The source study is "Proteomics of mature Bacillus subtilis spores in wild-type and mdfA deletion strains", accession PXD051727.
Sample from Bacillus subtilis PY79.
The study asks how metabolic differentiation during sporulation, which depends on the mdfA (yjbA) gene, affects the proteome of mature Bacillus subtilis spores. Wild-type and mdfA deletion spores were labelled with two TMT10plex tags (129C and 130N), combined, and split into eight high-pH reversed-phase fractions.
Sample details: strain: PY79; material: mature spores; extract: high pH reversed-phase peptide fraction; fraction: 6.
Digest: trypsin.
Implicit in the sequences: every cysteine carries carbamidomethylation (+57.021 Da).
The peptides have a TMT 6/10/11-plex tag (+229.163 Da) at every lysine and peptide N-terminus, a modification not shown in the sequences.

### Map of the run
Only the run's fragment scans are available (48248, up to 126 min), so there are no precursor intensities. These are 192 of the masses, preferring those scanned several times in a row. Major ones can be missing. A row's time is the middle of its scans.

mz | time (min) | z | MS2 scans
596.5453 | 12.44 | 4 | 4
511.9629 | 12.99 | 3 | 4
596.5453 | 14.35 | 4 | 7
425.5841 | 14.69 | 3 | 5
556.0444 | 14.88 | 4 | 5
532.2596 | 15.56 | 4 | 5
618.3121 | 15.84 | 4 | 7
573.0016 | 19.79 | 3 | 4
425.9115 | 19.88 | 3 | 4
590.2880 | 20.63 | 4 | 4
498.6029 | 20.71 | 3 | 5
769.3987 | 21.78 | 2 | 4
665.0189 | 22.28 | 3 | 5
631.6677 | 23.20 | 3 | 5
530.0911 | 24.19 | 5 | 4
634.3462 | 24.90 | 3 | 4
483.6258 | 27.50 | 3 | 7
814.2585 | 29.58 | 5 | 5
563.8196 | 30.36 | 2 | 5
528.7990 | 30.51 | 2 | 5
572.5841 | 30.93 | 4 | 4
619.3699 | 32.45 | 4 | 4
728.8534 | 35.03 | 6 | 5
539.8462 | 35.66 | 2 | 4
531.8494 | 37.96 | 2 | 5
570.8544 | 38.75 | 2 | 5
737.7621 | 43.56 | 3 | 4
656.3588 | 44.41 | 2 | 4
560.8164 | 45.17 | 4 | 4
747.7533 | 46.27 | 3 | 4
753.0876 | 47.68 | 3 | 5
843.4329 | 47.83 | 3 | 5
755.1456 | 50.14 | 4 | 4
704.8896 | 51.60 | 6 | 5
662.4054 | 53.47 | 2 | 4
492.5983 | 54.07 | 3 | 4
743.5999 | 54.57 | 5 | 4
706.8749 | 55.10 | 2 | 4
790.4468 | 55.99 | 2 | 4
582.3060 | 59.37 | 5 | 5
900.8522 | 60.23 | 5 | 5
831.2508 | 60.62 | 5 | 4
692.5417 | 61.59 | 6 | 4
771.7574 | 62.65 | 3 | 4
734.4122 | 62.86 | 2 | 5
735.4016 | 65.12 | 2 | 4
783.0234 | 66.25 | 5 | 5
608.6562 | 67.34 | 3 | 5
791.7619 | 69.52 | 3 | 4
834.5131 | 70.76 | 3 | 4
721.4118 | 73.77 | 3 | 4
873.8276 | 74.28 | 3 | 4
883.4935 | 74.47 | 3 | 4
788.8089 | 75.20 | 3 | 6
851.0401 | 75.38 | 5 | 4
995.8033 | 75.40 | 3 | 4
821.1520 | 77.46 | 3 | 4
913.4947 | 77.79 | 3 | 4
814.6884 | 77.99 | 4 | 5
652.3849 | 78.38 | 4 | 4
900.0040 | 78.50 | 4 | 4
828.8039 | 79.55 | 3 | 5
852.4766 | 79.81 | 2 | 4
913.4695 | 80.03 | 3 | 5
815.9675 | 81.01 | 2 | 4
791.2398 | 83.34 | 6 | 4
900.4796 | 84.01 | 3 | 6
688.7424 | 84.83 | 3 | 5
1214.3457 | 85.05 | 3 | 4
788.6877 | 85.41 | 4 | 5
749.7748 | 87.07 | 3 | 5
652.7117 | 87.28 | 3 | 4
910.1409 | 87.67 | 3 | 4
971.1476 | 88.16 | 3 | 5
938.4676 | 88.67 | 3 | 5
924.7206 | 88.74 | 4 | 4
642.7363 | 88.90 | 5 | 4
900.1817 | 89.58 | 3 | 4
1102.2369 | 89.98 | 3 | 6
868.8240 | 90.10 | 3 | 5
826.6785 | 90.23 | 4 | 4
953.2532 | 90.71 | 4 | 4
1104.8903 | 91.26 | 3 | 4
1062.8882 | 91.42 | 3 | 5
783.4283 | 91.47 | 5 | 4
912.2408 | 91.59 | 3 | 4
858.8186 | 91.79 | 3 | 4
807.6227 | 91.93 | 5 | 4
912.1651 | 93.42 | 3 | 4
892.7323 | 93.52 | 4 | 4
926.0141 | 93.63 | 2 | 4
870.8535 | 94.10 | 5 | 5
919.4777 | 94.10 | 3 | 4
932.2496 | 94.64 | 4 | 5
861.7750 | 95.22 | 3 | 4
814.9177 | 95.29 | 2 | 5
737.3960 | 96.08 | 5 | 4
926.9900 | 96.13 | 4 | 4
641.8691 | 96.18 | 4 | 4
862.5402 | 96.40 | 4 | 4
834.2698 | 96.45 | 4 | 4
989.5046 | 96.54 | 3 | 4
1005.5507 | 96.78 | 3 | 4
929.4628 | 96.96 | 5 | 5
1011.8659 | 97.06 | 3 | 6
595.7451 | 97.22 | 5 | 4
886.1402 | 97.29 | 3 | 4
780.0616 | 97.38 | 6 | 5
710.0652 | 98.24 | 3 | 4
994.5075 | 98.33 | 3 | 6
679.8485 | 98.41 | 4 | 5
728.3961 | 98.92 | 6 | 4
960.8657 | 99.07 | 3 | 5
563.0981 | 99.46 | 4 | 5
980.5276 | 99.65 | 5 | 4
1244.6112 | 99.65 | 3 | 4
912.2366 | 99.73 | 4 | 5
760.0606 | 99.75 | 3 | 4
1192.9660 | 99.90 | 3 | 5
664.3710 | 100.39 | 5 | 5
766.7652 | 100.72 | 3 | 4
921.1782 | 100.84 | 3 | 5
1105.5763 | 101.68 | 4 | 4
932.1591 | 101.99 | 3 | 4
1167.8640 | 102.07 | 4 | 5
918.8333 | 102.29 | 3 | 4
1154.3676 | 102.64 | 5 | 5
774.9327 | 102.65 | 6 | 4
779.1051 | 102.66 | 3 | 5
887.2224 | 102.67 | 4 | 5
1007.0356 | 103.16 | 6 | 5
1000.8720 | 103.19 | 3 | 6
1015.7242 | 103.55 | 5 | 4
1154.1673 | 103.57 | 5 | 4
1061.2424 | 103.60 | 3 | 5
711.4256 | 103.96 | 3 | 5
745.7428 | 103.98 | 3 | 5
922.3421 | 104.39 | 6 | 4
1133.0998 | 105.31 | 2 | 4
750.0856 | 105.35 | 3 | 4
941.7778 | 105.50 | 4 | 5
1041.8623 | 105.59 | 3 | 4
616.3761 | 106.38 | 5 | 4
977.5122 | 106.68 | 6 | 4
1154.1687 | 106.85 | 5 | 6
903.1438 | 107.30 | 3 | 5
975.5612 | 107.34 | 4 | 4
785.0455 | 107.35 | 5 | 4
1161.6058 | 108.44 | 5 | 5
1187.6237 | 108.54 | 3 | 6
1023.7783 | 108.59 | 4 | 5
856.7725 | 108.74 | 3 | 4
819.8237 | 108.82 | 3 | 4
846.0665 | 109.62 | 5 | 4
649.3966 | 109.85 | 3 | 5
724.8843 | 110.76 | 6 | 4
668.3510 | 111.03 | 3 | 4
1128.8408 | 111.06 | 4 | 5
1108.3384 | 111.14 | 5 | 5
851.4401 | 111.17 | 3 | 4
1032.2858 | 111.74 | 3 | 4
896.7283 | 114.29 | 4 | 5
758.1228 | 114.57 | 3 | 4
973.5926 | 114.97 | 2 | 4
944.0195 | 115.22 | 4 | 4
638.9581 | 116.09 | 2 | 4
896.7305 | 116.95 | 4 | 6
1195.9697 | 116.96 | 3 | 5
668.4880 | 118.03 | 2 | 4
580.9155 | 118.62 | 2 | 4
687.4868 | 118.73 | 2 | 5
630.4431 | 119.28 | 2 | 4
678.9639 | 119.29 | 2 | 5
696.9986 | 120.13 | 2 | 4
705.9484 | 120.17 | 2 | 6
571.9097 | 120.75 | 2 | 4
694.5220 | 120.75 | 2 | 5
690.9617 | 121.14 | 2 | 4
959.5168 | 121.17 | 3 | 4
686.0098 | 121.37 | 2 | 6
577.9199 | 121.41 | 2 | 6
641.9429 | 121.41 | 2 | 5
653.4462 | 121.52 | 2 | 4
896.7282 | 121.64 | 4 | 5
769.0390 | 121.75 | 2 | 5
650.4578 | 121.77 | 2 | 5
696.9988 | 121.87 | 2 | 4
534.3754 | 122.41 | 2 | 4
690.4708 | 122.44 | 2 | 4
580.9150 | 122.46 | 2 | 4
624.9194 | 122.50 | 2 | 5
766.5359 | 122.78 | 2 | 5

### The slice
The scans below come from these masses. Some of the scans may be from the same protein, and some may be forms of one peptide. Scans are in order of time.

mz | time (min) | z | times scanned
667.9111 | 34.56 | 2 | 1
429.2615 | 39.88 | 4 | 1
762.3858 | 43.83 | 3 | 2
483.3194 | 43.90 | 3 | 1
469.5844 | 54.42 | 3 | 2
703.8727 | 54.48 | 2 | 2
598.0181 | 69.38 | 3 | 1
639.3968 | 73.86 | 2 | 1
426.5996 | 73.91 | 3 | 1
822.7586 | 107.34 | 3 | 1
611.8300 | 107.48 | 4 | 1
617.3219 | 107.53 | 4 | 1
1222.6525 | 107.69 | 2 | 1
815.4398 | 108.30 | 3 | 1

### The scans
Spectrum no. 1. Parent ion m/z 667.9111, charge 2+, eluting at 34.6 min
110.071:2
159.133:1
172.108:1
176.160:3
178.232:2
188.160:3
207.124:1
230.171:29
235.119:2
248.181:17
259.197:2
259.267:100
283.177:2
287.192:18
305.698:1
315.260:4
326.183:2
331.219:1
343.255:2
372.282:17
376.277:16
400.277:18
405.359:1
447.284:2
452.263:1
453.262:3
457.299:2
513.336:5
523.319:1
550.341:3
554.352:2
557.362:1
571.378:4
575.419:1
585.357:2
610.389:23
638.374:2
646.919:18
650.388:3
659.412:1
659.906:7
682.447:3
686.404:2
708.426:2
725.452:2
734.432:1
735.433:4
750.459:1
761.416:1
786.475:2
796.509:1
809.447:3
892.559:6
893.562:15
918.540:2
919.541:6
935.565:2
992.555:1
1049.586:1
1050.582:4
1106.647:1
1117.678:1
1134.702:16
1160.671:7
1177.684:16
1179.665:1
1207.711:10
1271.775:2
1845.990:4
Match: LNQTVSSK - 90%
Source protein: Mannitol-specific phosphotransferase enzyme IIA component (mtlF, C0H3V2)
Ion assignments:
230.17	intact tag
315.26	a1
343.26	b1
376.28	y1
457.30	b2
550.34	y3
557.36	a3
585.36	b3
686.40	b4
750.46	y5
992.56	y7

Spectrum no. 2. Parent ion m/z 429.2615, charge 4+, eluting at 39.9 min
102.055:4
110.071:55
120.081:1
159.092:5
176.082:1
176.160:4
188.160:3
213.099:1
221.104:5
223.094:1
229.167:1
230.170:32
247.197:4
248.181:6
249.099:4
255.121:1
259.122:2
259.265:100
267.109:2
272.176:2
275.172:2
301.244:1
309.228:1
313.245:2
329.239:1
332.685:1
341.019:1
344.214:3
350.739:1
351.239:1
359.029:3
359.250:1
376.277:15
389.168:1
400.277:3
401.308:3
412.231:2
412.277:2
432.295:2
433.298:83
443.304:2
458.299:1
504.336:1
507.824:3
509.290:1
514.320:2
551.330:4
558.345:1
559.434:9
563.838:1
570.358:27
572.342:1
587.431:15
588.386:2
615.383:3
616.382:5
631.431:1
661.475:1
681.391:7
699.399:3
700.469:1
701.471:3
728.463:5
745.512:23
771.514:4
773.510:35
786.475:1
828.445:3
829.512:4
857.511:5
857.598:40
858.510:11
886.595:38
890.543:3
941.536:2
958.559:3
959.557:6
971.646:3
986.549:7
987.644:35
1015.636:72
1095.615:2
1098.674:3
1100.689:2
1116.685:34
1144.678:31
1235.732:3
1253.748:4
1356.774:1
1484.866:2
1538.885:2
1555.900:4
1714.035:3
Match: KWLEEHGK - 99%
Source protein: Uncharacterized protein YusI (yusI, O32175)
Ion assignments:
102.06	imm(E)
110.07	imm(H)
159.09	imm(W)
230.17	intact tag
249.10	internal EH-H2O
267.11	internal EH
359.25	y1-NH3
376.28	y1
433.30	y2
559.43	a1
563.84	b5-H2O^2
570.36	y3
587.43	b1
681.39	y4-H2O
699.40	y4
745.51	a2
773.51	b2
828.45	y5
886.60	b3
941.54	y6
987.64	a4
1015.64	b4
1116.69	a5
1144.68	b5
1714.04	p

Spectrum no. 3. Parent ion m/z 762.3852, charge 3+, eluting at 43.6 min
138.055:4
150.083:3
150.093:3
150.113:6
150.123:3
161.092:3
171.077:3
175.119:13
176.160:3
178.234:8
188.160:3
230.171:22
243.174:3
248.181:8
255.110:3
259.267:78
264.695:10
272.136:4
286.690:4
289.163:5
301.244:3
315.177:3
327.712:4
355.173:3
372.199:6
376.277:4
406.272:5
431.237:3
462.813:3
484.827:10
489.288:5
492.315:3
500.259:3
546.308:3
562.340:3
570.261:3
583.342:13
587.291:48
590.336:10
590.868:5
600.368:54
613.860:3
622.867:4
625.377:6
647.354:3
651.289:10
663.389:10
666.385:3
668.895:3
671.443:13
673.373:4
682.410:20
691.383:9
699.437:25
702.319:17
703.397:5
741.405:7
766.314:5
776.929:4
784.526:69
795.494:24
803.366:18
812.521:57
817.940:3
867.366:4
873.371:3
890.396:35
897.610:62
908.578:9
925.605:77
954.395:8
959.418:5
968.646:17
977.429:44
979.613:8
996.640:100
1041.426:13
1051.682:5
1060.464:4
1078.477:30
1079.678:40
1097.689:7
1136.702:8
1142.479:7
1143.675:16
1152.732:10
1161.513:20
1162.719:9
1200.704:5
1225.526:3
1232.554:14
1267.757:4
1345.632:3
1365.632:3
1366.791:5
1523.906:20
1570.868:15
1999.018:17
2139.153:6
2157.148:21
Match: VRDVILAM[Oxidation]TSSTDSQM[Oxidation]NR - 99%
Source protein: Purine nucleoside phosphorylase DeoD-type (deoD, O34925)
Ion assignments:
175.12	y1
230.17	intact tag
243.17	b2^2
272.14	y2-NH3
289.16	y2
301.24	a1
372.20	y3-CH4SO
500.26	y4-CH4SO
583.34	b3-NH3
587.29	y5-CH4SO
600.37	b3
613.86	b9-H2O^2
622.87	b9^2
651.29	y5
666.39	b10^2
671.44	a4
682.41	b4-NH3
699.44	b4
702.32	y6-CH4SO
766.31	y6
784.53	a5
795.49	b5-NH3
803.37	y7-CH4SO
812.52	b5
817.94	b13^2
867.37	y7
890.40	y8-CH4SO
897.61	a6
908.58	b6-NH3
925.61	b6
954.40	y8
968.65	a7
977.43	y9-CH4SO
979.61	b7-NH3
996.64	b7
1041.43	y9
1078.48	y10-CH4SO
1079.68	b8-CH4SO
1142.48	y10
1143.68	b8
1267.76	b10-CH4SO
1570.87	b13-CH4SO

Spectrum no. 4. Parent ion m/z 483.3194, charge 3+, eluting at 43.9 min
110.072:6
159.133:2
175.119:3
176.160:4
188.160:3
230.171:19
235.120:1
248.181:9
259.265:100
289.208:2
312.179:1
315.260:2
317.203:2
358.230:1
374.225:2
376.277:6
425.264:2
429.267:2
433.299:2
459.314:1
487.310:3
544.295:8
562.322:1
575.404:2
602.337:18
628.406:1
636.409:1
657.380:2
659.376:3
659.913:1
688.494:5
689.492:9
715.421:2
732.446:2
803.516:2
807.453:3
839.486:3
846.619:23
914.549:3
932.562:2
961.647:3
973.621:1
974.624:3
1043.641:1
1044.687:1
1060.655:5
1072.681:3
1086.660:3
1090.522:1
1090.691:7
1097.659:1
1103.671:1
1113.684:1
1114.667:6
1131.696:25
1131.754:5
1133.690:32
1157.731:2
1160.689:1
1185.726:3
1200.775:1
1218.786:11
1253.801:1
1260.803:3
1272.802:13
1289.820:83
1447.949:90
Match: SGLDLKK - 90%
Source protein: Uncharacterized protein YusI (yusI, O32175)
Ion assignments:
230.17	intact tag
289.21	a1
317.20	b1
374.23	b2
376.28	y1
459.31	a3
487.31	b3
602.34	b4
715.42	b5
846.62	y3
961.65	y4
1044.69	a6
1072.68	b6
1131.75	y6
1447.95	p

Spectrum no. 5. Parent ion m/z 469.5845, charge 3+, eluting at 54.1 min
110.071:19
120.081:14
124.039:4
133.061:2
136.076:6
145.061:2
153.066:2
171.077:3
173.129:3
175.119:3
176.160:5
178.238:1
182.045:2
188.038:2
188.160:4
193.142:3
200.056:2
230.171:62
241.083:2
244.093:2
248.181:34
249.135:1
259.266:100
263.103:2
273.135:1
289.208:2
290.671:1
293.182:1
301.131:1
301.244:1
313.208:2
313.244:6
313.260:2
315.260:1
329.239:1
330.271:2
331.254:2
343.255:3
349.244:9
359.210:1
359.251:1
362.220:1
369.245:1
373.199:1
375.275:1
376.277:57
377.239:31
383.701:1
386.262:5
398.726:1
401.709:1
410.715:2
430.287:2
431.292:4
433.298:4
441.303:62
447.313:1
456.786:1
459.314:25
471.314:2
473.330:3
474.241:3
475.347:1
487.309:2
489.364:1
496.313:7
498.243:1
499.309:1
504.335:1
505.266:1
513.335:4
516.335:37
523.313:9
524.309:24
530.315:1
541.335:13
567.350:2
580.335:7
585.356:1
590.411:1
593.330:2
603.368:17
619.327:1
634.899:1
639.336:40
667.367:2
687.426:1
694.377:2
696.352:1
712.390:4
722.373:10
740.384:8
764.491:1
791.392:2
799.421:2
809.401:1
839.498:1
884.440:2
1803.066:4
Match: FFN[Deamidated]TSGM[Oxidation]K - 99%
Source protein: Uncharacterized protein YusI (yusI, O32175)
Ion assignments:
120.08	imm(F)
230.17	intact tag
290.67	y3^2
349.24	a1
359.25	y1-NH3
376.28	y1
377.24	b1
459.31	y2-CH4SO
496.31	a2
516.34	y3-CH4SO
523.31	y2
524.31	b2
580.34	y3
603.37	y4-CH4SO
639.34	b3
667.37	y4
712.39	a4
722.37	b4-H2O
740.38	b4
809.40	b5-H2O
884.44	b6

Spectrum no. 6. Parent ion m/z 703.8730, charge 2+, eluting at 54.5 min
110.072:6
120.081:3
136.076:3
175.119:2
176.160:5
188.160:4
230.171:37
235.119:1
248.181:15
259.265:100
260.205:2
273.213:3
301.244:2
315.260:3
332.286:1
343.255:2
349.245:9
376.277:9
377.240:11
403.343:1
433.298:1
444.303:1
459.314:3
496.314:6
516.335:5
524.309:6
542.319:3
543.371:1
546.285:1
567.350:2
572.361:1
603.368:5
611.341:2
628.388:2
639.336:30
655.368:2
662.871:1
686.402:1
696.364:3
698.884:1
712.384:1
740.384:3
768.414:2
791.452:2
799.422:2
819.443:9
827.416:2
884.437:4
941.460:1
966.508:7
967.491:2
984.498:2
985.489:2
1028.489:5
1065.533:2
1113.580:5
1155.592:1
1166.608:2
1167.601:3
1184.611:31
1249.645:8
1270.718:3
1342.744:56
Same neutral mass as scan 5, in a different charge state and at about the same time. Recurring here: scan 5's b1, b2, b3, b4, b6 and y1.
Match: FFN[Deamidated]TSGM[Oxidation]K - 99%
Source protein: Uncharacterized protein YusI (yusI, O32175)
Ion assignments:
120.08	imm(F)
230.17	intact tag
349.25	a1
376.28	y1
377.24	b1
459.31	y2-CH4SO
496.31	a2
516.34	y3-CH4SO
524.31	b2
603.37	y4-CH4SO
611.34	a3
639.34	b3
712.38	a4
740.38	b4
768.41	y5
799.42	a5
819.44	y6-CH4SO
827.42	b5
884.44	b6
966.51	y7-CH4SO

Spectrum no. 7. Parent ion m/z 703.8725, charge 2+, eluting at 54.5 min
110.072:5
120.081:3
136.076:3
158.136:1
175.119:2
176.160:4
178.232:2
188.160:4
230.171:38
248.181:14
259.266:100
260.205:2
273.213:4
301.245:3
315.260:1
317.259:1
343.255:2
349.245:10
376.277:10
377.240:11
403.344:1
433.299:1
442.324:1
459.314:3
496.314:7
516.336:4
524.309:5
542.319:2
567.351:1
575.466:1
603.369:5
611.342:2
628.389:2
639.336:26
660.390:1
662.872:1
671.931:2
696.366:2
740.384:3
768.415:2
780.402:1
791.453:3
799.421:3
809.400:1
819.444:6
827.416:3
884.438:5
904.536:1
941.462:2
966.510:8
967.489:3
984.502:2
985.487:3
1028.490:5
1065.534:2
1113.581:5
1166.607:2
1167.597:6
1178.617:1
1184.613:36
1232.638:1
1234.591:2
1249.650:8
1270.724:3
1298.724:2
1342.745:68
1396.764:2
The same precursor as scan 6 and at about the same time. Shared peaks include scan 6's b1, b2, b3, b4, b5, b6, y1 and y5.
Match: FFN[Deamidated]TSGM[Oxidation]K - 99%
Source protein: Uncharacterized protein YusI (yusI, O32175)
Ion assignments:
120.08	imm(F)
230.17	intact tag
349.25	a1
376.28	y1
377.24	b1
459.31	y2-CH4SO
496.31	a2
516.34	y3-CH4SO
524.31	b2
603.37	y4-CH4SO
611.34	a3
639.34	b3
740.38	b4
768.42	y5
799.42	a5
809.40	b5-H2O
819.44	y6-CH4SO
827.42	b5
884.44	b6
966.51	y7-CH4SO

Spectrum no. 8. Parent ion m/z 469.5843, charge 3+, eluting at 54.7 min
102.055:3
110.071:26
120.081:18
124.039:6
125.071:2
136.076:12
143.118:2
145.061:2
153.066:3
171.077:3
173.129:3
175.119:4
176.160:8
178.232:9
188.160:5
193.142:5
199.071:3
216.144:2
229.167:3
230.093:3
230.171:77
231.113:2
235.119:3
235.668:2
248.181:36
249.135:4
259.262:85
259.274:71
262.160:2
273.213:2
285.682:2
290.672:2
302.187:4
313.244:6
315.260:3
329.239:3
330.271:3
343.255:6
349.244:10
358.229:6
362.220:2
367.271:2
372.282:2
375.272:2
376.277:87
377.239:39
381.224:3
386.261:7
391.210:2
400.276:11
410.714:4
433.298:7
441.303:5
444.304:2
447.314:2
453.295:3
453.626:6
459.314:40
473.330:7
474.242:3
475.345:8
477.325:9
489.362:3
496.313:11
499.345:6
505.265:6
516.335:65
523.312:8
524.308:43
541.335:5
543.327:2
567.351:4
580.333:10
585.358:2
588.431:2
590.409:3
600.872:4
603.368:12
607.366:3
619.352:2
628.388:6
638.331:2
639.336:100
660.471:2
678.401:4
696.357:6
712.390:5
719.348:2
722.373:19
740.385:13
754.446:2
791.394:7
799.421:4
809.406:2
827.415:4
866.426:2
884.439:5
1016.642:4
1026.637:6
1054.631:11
The same neutral mass as scan 6, in a different charge state and at about the same time. Shared peaks include that scan's b1, b2, b3, b4, b5, b6 and y1.
Match: FFN[Deamidated]TSGM[Oxidation]K - 99%
Source protein: Uncharacterized protein YusI (yusI, O32175)
Ion assignments:
120.08	imm(F)
230.17	intact tag
262.16	y2^2
290.67	y3^2
349.24	a1
376.28	y1
377.24	b1
459.31	y2-CH4SO
496.31	a2
516.34	y3-CH4SO
523.31	y2
524.31	b2
580.33	y3
603.37	y4-CH4SO
639.34	b3
712.39	a4
722.37	b4-H2O
740.39	b4
799.42	a5
809.41	b5-H2O
827.42	b5
866.43	b6-H2O
884.44	b6

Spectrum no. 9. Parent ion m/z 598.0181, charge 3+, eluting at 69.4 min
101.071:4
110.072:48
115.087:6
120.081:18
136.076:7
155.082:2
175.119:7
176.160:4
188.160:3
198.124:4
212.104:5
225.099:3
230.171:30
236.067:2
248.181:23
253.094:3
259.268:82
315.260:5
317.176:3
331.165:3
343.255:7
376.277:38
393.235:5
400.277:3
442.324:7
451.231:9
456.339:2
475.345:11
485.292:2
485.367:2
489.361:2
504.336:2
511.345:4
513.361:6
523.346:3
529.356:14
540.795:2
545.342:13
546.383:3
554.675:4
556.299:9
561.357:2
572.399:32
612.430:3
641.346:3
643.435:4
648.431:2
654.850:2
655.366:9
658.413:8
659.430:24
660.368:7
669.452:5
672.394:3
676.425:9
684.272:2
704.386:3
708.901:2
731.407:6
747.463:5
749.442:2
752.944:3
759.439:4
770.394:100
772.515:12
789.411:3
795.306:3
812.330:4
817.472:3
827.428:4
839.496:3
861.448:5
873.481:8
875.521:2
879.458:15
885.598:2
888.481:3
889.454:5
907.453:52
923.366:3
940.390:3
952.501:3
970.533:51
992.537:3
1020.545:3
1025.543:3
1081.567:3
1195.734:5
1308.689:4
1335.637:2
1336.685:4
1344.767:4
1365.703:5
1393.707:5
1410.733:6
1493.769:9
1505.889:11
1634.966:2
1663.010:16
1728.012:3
Match: YYVDHLLSPVK - 99%
Source protein: Heat-inducible transcription repressor HrcA (hrcA, P25499)
Ion assignments:
110.07	imm(H)
136.08	imm(Y)
230.17	intact tag
376.28	y1
393.24	b1
475.35	y2
556.30	b2
572.40	y3
655.37	b3
659.43	y4
770.39	b4
772.52	y5
879.46	a5
885.60	y6
907.45	b5
992.54	a6
1020.55	b6

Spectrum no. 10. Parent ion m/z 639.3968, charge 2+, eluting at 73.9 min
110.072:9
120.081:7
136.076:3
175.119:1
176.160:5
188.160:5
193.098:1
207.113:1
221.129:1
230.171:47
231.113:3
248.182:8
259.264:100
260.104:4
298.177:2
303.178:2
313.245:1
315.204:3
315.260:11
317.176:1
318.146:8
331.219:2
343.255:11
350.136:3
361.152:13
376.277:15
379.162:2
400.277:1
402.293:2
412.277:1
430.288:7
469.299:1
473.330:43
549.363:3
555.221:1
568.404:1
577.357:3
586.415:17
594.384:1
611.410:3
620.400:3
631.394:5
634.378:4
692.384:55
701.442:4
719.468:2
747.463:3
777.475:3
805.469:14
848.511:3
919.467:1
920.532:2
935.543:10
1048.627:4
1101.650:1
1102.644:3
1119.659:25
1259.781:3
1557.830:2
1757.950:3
Match: LSFDLPK - 99%
Source protein: DNA-entry nuclease inhibitor (nin, P12669)
Ion assignments:
120.08	imm(F)
230.17	intact tag
315.26	a1
343.26	b1
350.14	internal SFD
376.28	y1
402.29	a2
412.28	b2-H2O
430.29	b2
473.33	y2
549.36	a3
568.40	y3-H2O
577.36	b3
586.42	y3
692.38	b4
701.44	y4
777.48	a5
805.47	b5
848.51	y5
935.54	y6

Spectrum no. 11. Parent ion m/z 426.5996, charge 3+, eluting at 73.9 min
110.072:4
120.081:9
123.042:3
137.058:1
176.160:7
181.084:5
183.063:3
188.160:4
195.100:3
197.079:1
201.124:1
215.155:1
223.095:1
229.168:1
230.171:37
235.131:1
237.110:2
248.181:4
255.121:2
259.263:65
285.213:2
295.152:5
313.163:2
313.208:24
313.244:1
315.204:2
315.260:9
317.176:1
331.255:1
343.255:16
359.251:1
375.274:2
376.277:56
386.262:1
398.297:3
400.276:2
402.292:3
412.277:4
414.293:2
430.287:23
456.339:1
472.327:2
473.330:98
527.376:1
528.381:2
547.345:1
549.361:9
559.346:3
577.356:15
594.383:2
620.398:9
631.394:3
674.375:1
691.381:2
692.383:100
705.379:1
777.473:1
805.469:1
Same neutral mass as scan 10, at another charge and at about the same time. The peaks in common include that scan's b1, b2, b3, b4, b5, y1 and y2.
Match: LSFDLPK - 99%
Source protein: DNA-entry nuclease inhibitor (nin, P12669)
Ion assignments:
120.08	imm(F)
230.17	intact tag
315.26	a1
343.26	b1
359.25	y1-NH3
376.28	y1
402.29	a2
412.28	b2-H2O
430.29	b2
473.33	y2
549.36	a3
559.35	b3-H2O
577.36	b3
674.38	b4-H2O
692.38	b4
777.47	a5
805.47	b5

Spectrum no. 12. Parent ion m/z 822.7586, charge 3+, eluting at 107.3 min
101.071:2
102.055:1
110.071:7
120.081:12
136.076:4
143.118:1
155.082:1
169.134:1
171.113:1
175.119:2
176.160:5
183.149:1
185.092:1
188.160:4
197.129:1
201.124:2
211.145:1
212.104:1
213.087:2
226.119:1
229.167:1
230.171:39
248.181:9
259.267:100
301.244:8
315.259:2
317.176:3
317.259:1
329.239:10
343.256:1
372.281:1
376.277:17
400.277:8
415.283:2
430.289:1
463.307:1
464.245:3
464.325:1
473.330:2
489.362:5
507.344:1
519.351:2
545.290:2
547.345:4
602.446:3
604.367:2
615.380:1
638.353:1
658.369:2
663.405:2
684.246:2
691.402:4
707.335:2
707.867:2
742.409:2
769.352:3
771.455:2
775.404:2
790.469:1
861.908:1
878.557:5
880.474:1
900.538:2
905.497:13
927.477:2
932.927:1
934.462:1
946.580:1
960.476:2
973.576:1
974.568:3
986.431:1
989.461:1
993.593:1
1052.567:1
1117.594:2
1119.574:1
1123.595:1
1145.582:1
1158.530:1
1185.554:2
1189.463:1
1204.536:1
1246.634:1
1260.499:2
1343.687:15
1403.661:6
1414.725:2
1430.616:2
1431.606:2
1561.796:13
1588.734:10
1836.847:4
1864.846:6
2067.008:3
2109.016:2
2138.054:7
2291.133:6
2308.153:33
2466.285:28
Match: VAFGSVDFAPCADFELLK, carrying a sodium ion in place of a proton (+21.982 Da) at an undetermined site - 90%
Source protein: Purine nucleoside phosphorylase DeoD-type (deoD, O34925)
Ion assignments:
102.06	imm(E)
120.08	imm(F)
230.17	intact tag
301.24	a1
329.24	b1
372.28	a2
376.28	y1
400.28	b2
489.36	y2
519.35	a3
547.35	b3
602.45	y3
604.37	b4
663.41	a5
691.40	b5
707.87	y10^2
790.47	b6
878.56	y5
905.50	b7
960.48	y15^2
1052.57	b8
1123.60	b9
1246.63	y8
1343.69	y9
1414.73	y10
1561.80	y11
1588.73	b13
1836.85	a15
1864.85	b15
2067.01	y16
2138.05	y17
2466.29	p

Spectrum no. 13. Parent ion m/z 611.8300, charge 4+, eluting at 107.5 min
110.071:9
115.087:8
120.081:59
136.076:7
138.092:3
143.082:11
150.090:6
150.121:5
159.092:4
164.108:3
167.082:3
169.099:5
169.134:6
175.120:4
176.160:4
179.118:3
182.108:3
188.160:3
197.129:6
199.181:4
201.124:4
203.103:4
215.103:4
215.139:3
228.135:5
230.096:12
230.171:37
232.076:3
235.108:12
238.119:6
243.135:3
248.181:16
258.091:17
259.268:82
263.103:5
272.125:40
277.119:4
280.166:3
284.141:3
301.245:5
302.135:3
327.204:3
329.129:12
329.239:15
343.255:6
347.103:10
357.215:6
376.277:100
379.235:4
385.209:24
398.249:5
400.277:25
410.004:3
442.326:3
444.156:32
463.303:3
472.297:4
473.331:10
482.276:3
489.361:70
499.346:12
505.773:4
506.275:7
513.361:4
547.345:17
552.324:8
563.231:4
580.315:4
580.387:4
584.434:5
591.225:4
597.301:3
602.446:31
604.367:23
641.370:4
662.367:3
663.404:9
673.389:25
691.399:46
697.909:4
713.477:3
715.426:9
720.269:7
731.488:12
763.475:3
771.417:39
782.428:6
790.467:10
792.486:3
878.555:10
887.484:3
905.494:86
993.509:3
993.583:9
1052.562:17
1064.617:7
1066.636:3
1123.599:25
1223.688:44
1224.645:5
Relative to scan 12, the neutral mass is about 21.96 Da lighter. The peaks in common include that scan's b6, b7, b8, b9, y1, y2, y3 and y5. Shifted by that mass: scan 12's y8 to 1224.65.
Match: VAFGSVDFAPCADFELLK - 99%
Source protein: Purine nucleoside phosphorylase DeoD-type (deoD, O34925)
Ion assignments:
120.08	imm(F)
169.10	internal AP
215.10	internal VD
215.14	internal EL-CO
230.10	internal PC-CO
230.17	intact tag
232.08	internal CA
235.11	internal DF-CO
243.14	internal EL
258.09	internal PC
263.10	internal DF
277.12	internal FE
301.25	a1
302.14	internal SVD
329.13	internal APC
329.24	b1
347.10	internal CAD
376.28	y1
400.28	b2
444.16	internal PCAD
489.36	y2
547.35	b3
584.43	y3-H2O
591.23	internal PCADF
602.45	y3
604.37	b4
663.40	a5
673.39	b5-H2O
691.40	b5
713.48	y4-H2O
720.27	internal PCADFE
731.49	y4
790.47	b6
878.56	y5
887.48	b7-H2O
905.49	b7
993.58	y6
1052.56	b8
1064.62	y7
1123.60	b9
1224.65	y8

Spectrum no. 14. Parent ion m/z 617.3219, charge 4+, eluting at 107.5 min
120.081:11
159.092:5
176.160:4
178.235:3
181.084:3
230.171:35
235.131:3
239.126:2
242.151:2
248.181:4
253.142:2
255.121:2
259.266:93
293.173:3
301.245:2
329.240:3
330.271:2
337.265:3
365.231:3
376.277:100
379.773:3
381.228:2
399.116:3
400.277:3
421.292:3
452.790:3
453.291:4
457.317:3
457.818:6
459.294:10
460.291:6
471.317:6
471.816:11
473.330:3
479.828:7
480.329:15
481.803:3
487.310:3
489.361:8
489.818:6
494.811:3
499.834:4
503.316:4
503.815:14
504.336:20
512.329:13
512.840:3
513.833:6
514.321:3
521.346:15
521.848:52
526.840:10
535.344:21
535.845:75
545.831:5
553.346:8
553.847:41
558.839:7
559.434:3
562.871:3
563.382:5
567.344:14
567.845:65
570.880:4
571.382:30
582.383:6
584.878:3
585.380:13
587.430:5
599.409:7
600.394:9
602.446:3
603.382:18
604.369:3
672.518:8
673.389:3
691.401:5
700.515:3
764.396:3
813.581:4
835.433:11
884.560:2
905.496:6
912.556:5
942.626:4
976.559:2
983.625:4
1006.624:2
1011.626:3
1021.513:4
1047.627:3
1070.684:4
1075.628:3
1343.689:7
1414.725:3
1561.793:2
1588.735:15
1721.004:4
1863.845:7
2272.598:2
Same neutral mass as scan 12, at another charge and at about the same time. Recurring here: scan 12's b7, b13, y1, y2, y3, y9, y10 and y11.
Match: VAFGSVDFAPCADFELLK with a sodium ion in place of a proton (+21.982 Da) (unlocalised) - 90%
Source protein: Purine nucleoside phosphorylase DeoD-type (deoD, O34925)
Ion assignments:
120.08	imm(F)
230.17	intact tag
301.25	a1
329.24	b1
376.28	y1
400.28	b2
489.36	y2
602.45	y3
604.37	b4
673.39	b5-H2O
691.40	b5
905.50	b7
1343.69	y9
1414.73	y10
1561.79	y11
1588.74	b13

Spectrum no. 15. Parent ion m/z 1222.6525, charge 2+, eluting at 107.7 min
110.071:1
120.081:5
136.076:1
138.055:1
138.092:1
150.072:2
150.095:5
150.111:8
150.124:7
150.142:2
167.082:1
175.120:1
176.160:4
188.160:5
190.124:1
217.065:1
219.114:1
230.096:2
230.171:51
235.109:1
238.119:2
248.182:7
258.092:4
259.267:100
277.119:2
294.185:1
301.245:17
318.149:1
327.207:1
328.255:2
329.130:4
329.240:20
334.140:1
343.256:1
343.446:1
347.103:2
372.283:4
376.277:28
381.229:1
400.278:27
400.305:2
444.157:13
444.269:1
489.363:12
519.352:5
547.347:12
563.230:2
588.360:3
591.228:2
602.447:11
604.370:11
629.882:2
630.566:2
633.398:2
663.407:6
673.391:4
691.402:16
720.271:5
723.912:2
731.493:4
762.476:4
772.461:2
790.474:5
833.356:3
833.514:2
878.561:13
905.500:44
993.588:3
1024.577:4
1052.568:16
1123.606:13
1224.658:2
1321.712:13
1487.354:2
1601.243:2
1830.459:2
Same neutral mass as scan 13, at another charge and at about the same time. Recurring here: that scan's b9, y1, y2, y3, y4, y5, y6 and y8.
Match: VAFGSVDFAPCADFELLK - 99%
Source protein: Purine nucleoside phosphorylase DeoD-type (deoD, O34925)
Ion assignments:
120.08	imm(F)
219.11	internal AF
230.10	internal PC-CO
230.17	intact tag
258.09	internal PC
277.12	internal FE
301.25	a1
329.13	internal APC
329.24	b1
334.14	internal DFA
347.10	internal CAD
372.28	a2
376.28	y1
400.28	b2
444.16	internal PCAD
489.36	y2
519.35	a3
547.35	b3
591.23	internal PCADF
602.45	y3
604.37	b4
663.41	a5
673.39	b5-H2O
691.40	b5
720.27	internal PCADFE
731.49	y4
762.48	a6
772.46	b6-H2O
790.47	b6
878.56	y5
905.50	b7
993.59	y6
1024.58	a8
1052.57	b8
1123.61	b9
1224.66	y8
1321.71	y9

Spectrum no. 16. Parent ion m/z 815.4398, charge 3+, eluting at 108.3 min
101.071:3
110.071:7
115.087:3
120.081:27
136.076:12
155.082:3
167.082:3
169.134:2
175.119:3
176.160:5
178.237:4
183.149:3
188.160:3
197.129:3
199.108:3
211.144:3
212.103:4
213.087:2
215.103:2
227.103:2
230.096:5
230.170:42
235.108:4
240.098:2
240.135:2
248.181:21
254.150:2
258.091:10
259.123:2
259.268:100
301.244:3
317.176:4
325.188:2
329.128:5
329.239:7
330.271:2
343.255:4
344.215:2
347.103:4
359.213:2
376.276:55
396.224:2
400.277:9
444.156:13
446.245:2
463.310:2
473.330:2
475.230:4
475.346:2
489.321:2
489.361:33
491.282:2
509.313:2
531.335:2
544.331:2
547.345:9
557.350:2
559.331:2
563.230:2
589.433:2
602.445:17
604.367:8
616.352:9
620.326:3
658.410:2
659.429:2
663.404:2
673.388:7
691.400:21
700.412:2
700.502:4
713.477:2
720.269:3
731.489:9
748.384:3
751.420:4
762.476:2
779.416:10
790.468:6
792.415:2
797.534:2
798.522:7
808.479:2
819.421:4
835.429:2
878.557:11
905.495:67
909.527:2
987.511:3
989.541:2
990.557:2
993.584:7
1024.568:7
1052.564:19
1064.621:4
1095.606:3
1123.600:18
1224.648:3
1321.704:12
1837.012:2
The same neutral mass as scan 13, in a different charge state. The peaks in common include scan 13's y1, y2, y3, y4, y5, y6, y7 and y8.
Match: VAFGSVDFAPCADFELLK - 99%
Source protein: Purine nucleoside phosphorylase DeoD-type (deoD, O34925)
Ion assignments:
120.08	imm(F)
215.10	internal VD
230.10	internal PC-CO
230.17	intact tag
258.09	internal PC
301.24	a1
329.13	internal APC
329.24	b1
347.10	internal CAD
376.28	y1
400.28	b2
444.16	internal PCAD
489.36	y2
547.35	b3
602.45	y3
604.37	b4
663.40	a5
673.39	b5-H2O
691.40	b5
713.48	y4-H2O
720.27	internal PCADFE
731.49	y4
762.48	a6
790.47	b6
878.56	y5
905.50	b7
993.58	y6
1024.57	a8
1052.56	b8
1064.62	y7
1095.61	a9
1123.60	b9
1224.65	y8
1321.70	y9

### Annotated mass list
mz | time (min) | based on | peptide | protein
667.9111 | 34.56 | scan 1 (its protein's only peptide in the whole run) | LNQTVSSK | mtlF (rests on one peptide)
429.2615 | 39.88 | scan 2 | KWLEEHGK | yusI
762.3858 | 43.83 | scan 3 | VRDVILAM[Oxidation]TSSTDSQM[Oxidation]NR | deoD
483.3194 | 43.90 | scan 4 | SGLDLKK | yusI
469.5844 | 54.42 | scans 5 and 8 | FFN[Deamidated]TSGM[Oxidation]K | yusI
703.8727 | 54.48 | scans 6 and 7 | FFN[Deamidated]TSGM[Oxidation]K | yusI
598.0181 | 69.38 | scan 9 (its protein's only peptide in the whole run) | YYVDHLLSPVK | hrcA (rests on one peptide)
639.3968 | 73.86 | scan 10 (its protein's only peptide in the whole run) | LSFDLPK | nin (rests on one peptide)
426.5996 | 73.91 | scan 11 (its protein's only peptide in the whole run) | LSFDLPK | nin (rests on one peptide)
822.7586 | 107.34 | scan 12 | VAFGSVDFAPCADFELLK + a sodium ion in place of a proton (+21.982 Da) (site open) | deoD
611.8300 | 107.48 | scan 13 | VAFGSVDFAPCADFELLK | deoD
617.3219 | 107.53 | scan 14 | VAFGSVDFAPCADFELLK plus a sodium ion in place of a proton (+21.982 Da), site not determined | deoD
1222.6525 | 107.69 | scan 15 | VAFGSVDFAPCADFELLK | deoD
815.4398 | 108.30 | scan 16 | VAFGSVDFAPCADFELLK | deoD

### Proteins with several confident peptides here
- Scans 2, 4, 5, 6, 7 and 8: 3 peptides of Uncharacterized protein YusI (yusI, O32175). These scans cover residues 19-26 and 50-64 of its 118 residues.
- Scans 3, 12, 13, 14, 15 and 16: 2 peptides of Purine nucleoside phosphorylase DeoD-type (deoD, O34925). These scans cover residues 100-135 of its 233 residues.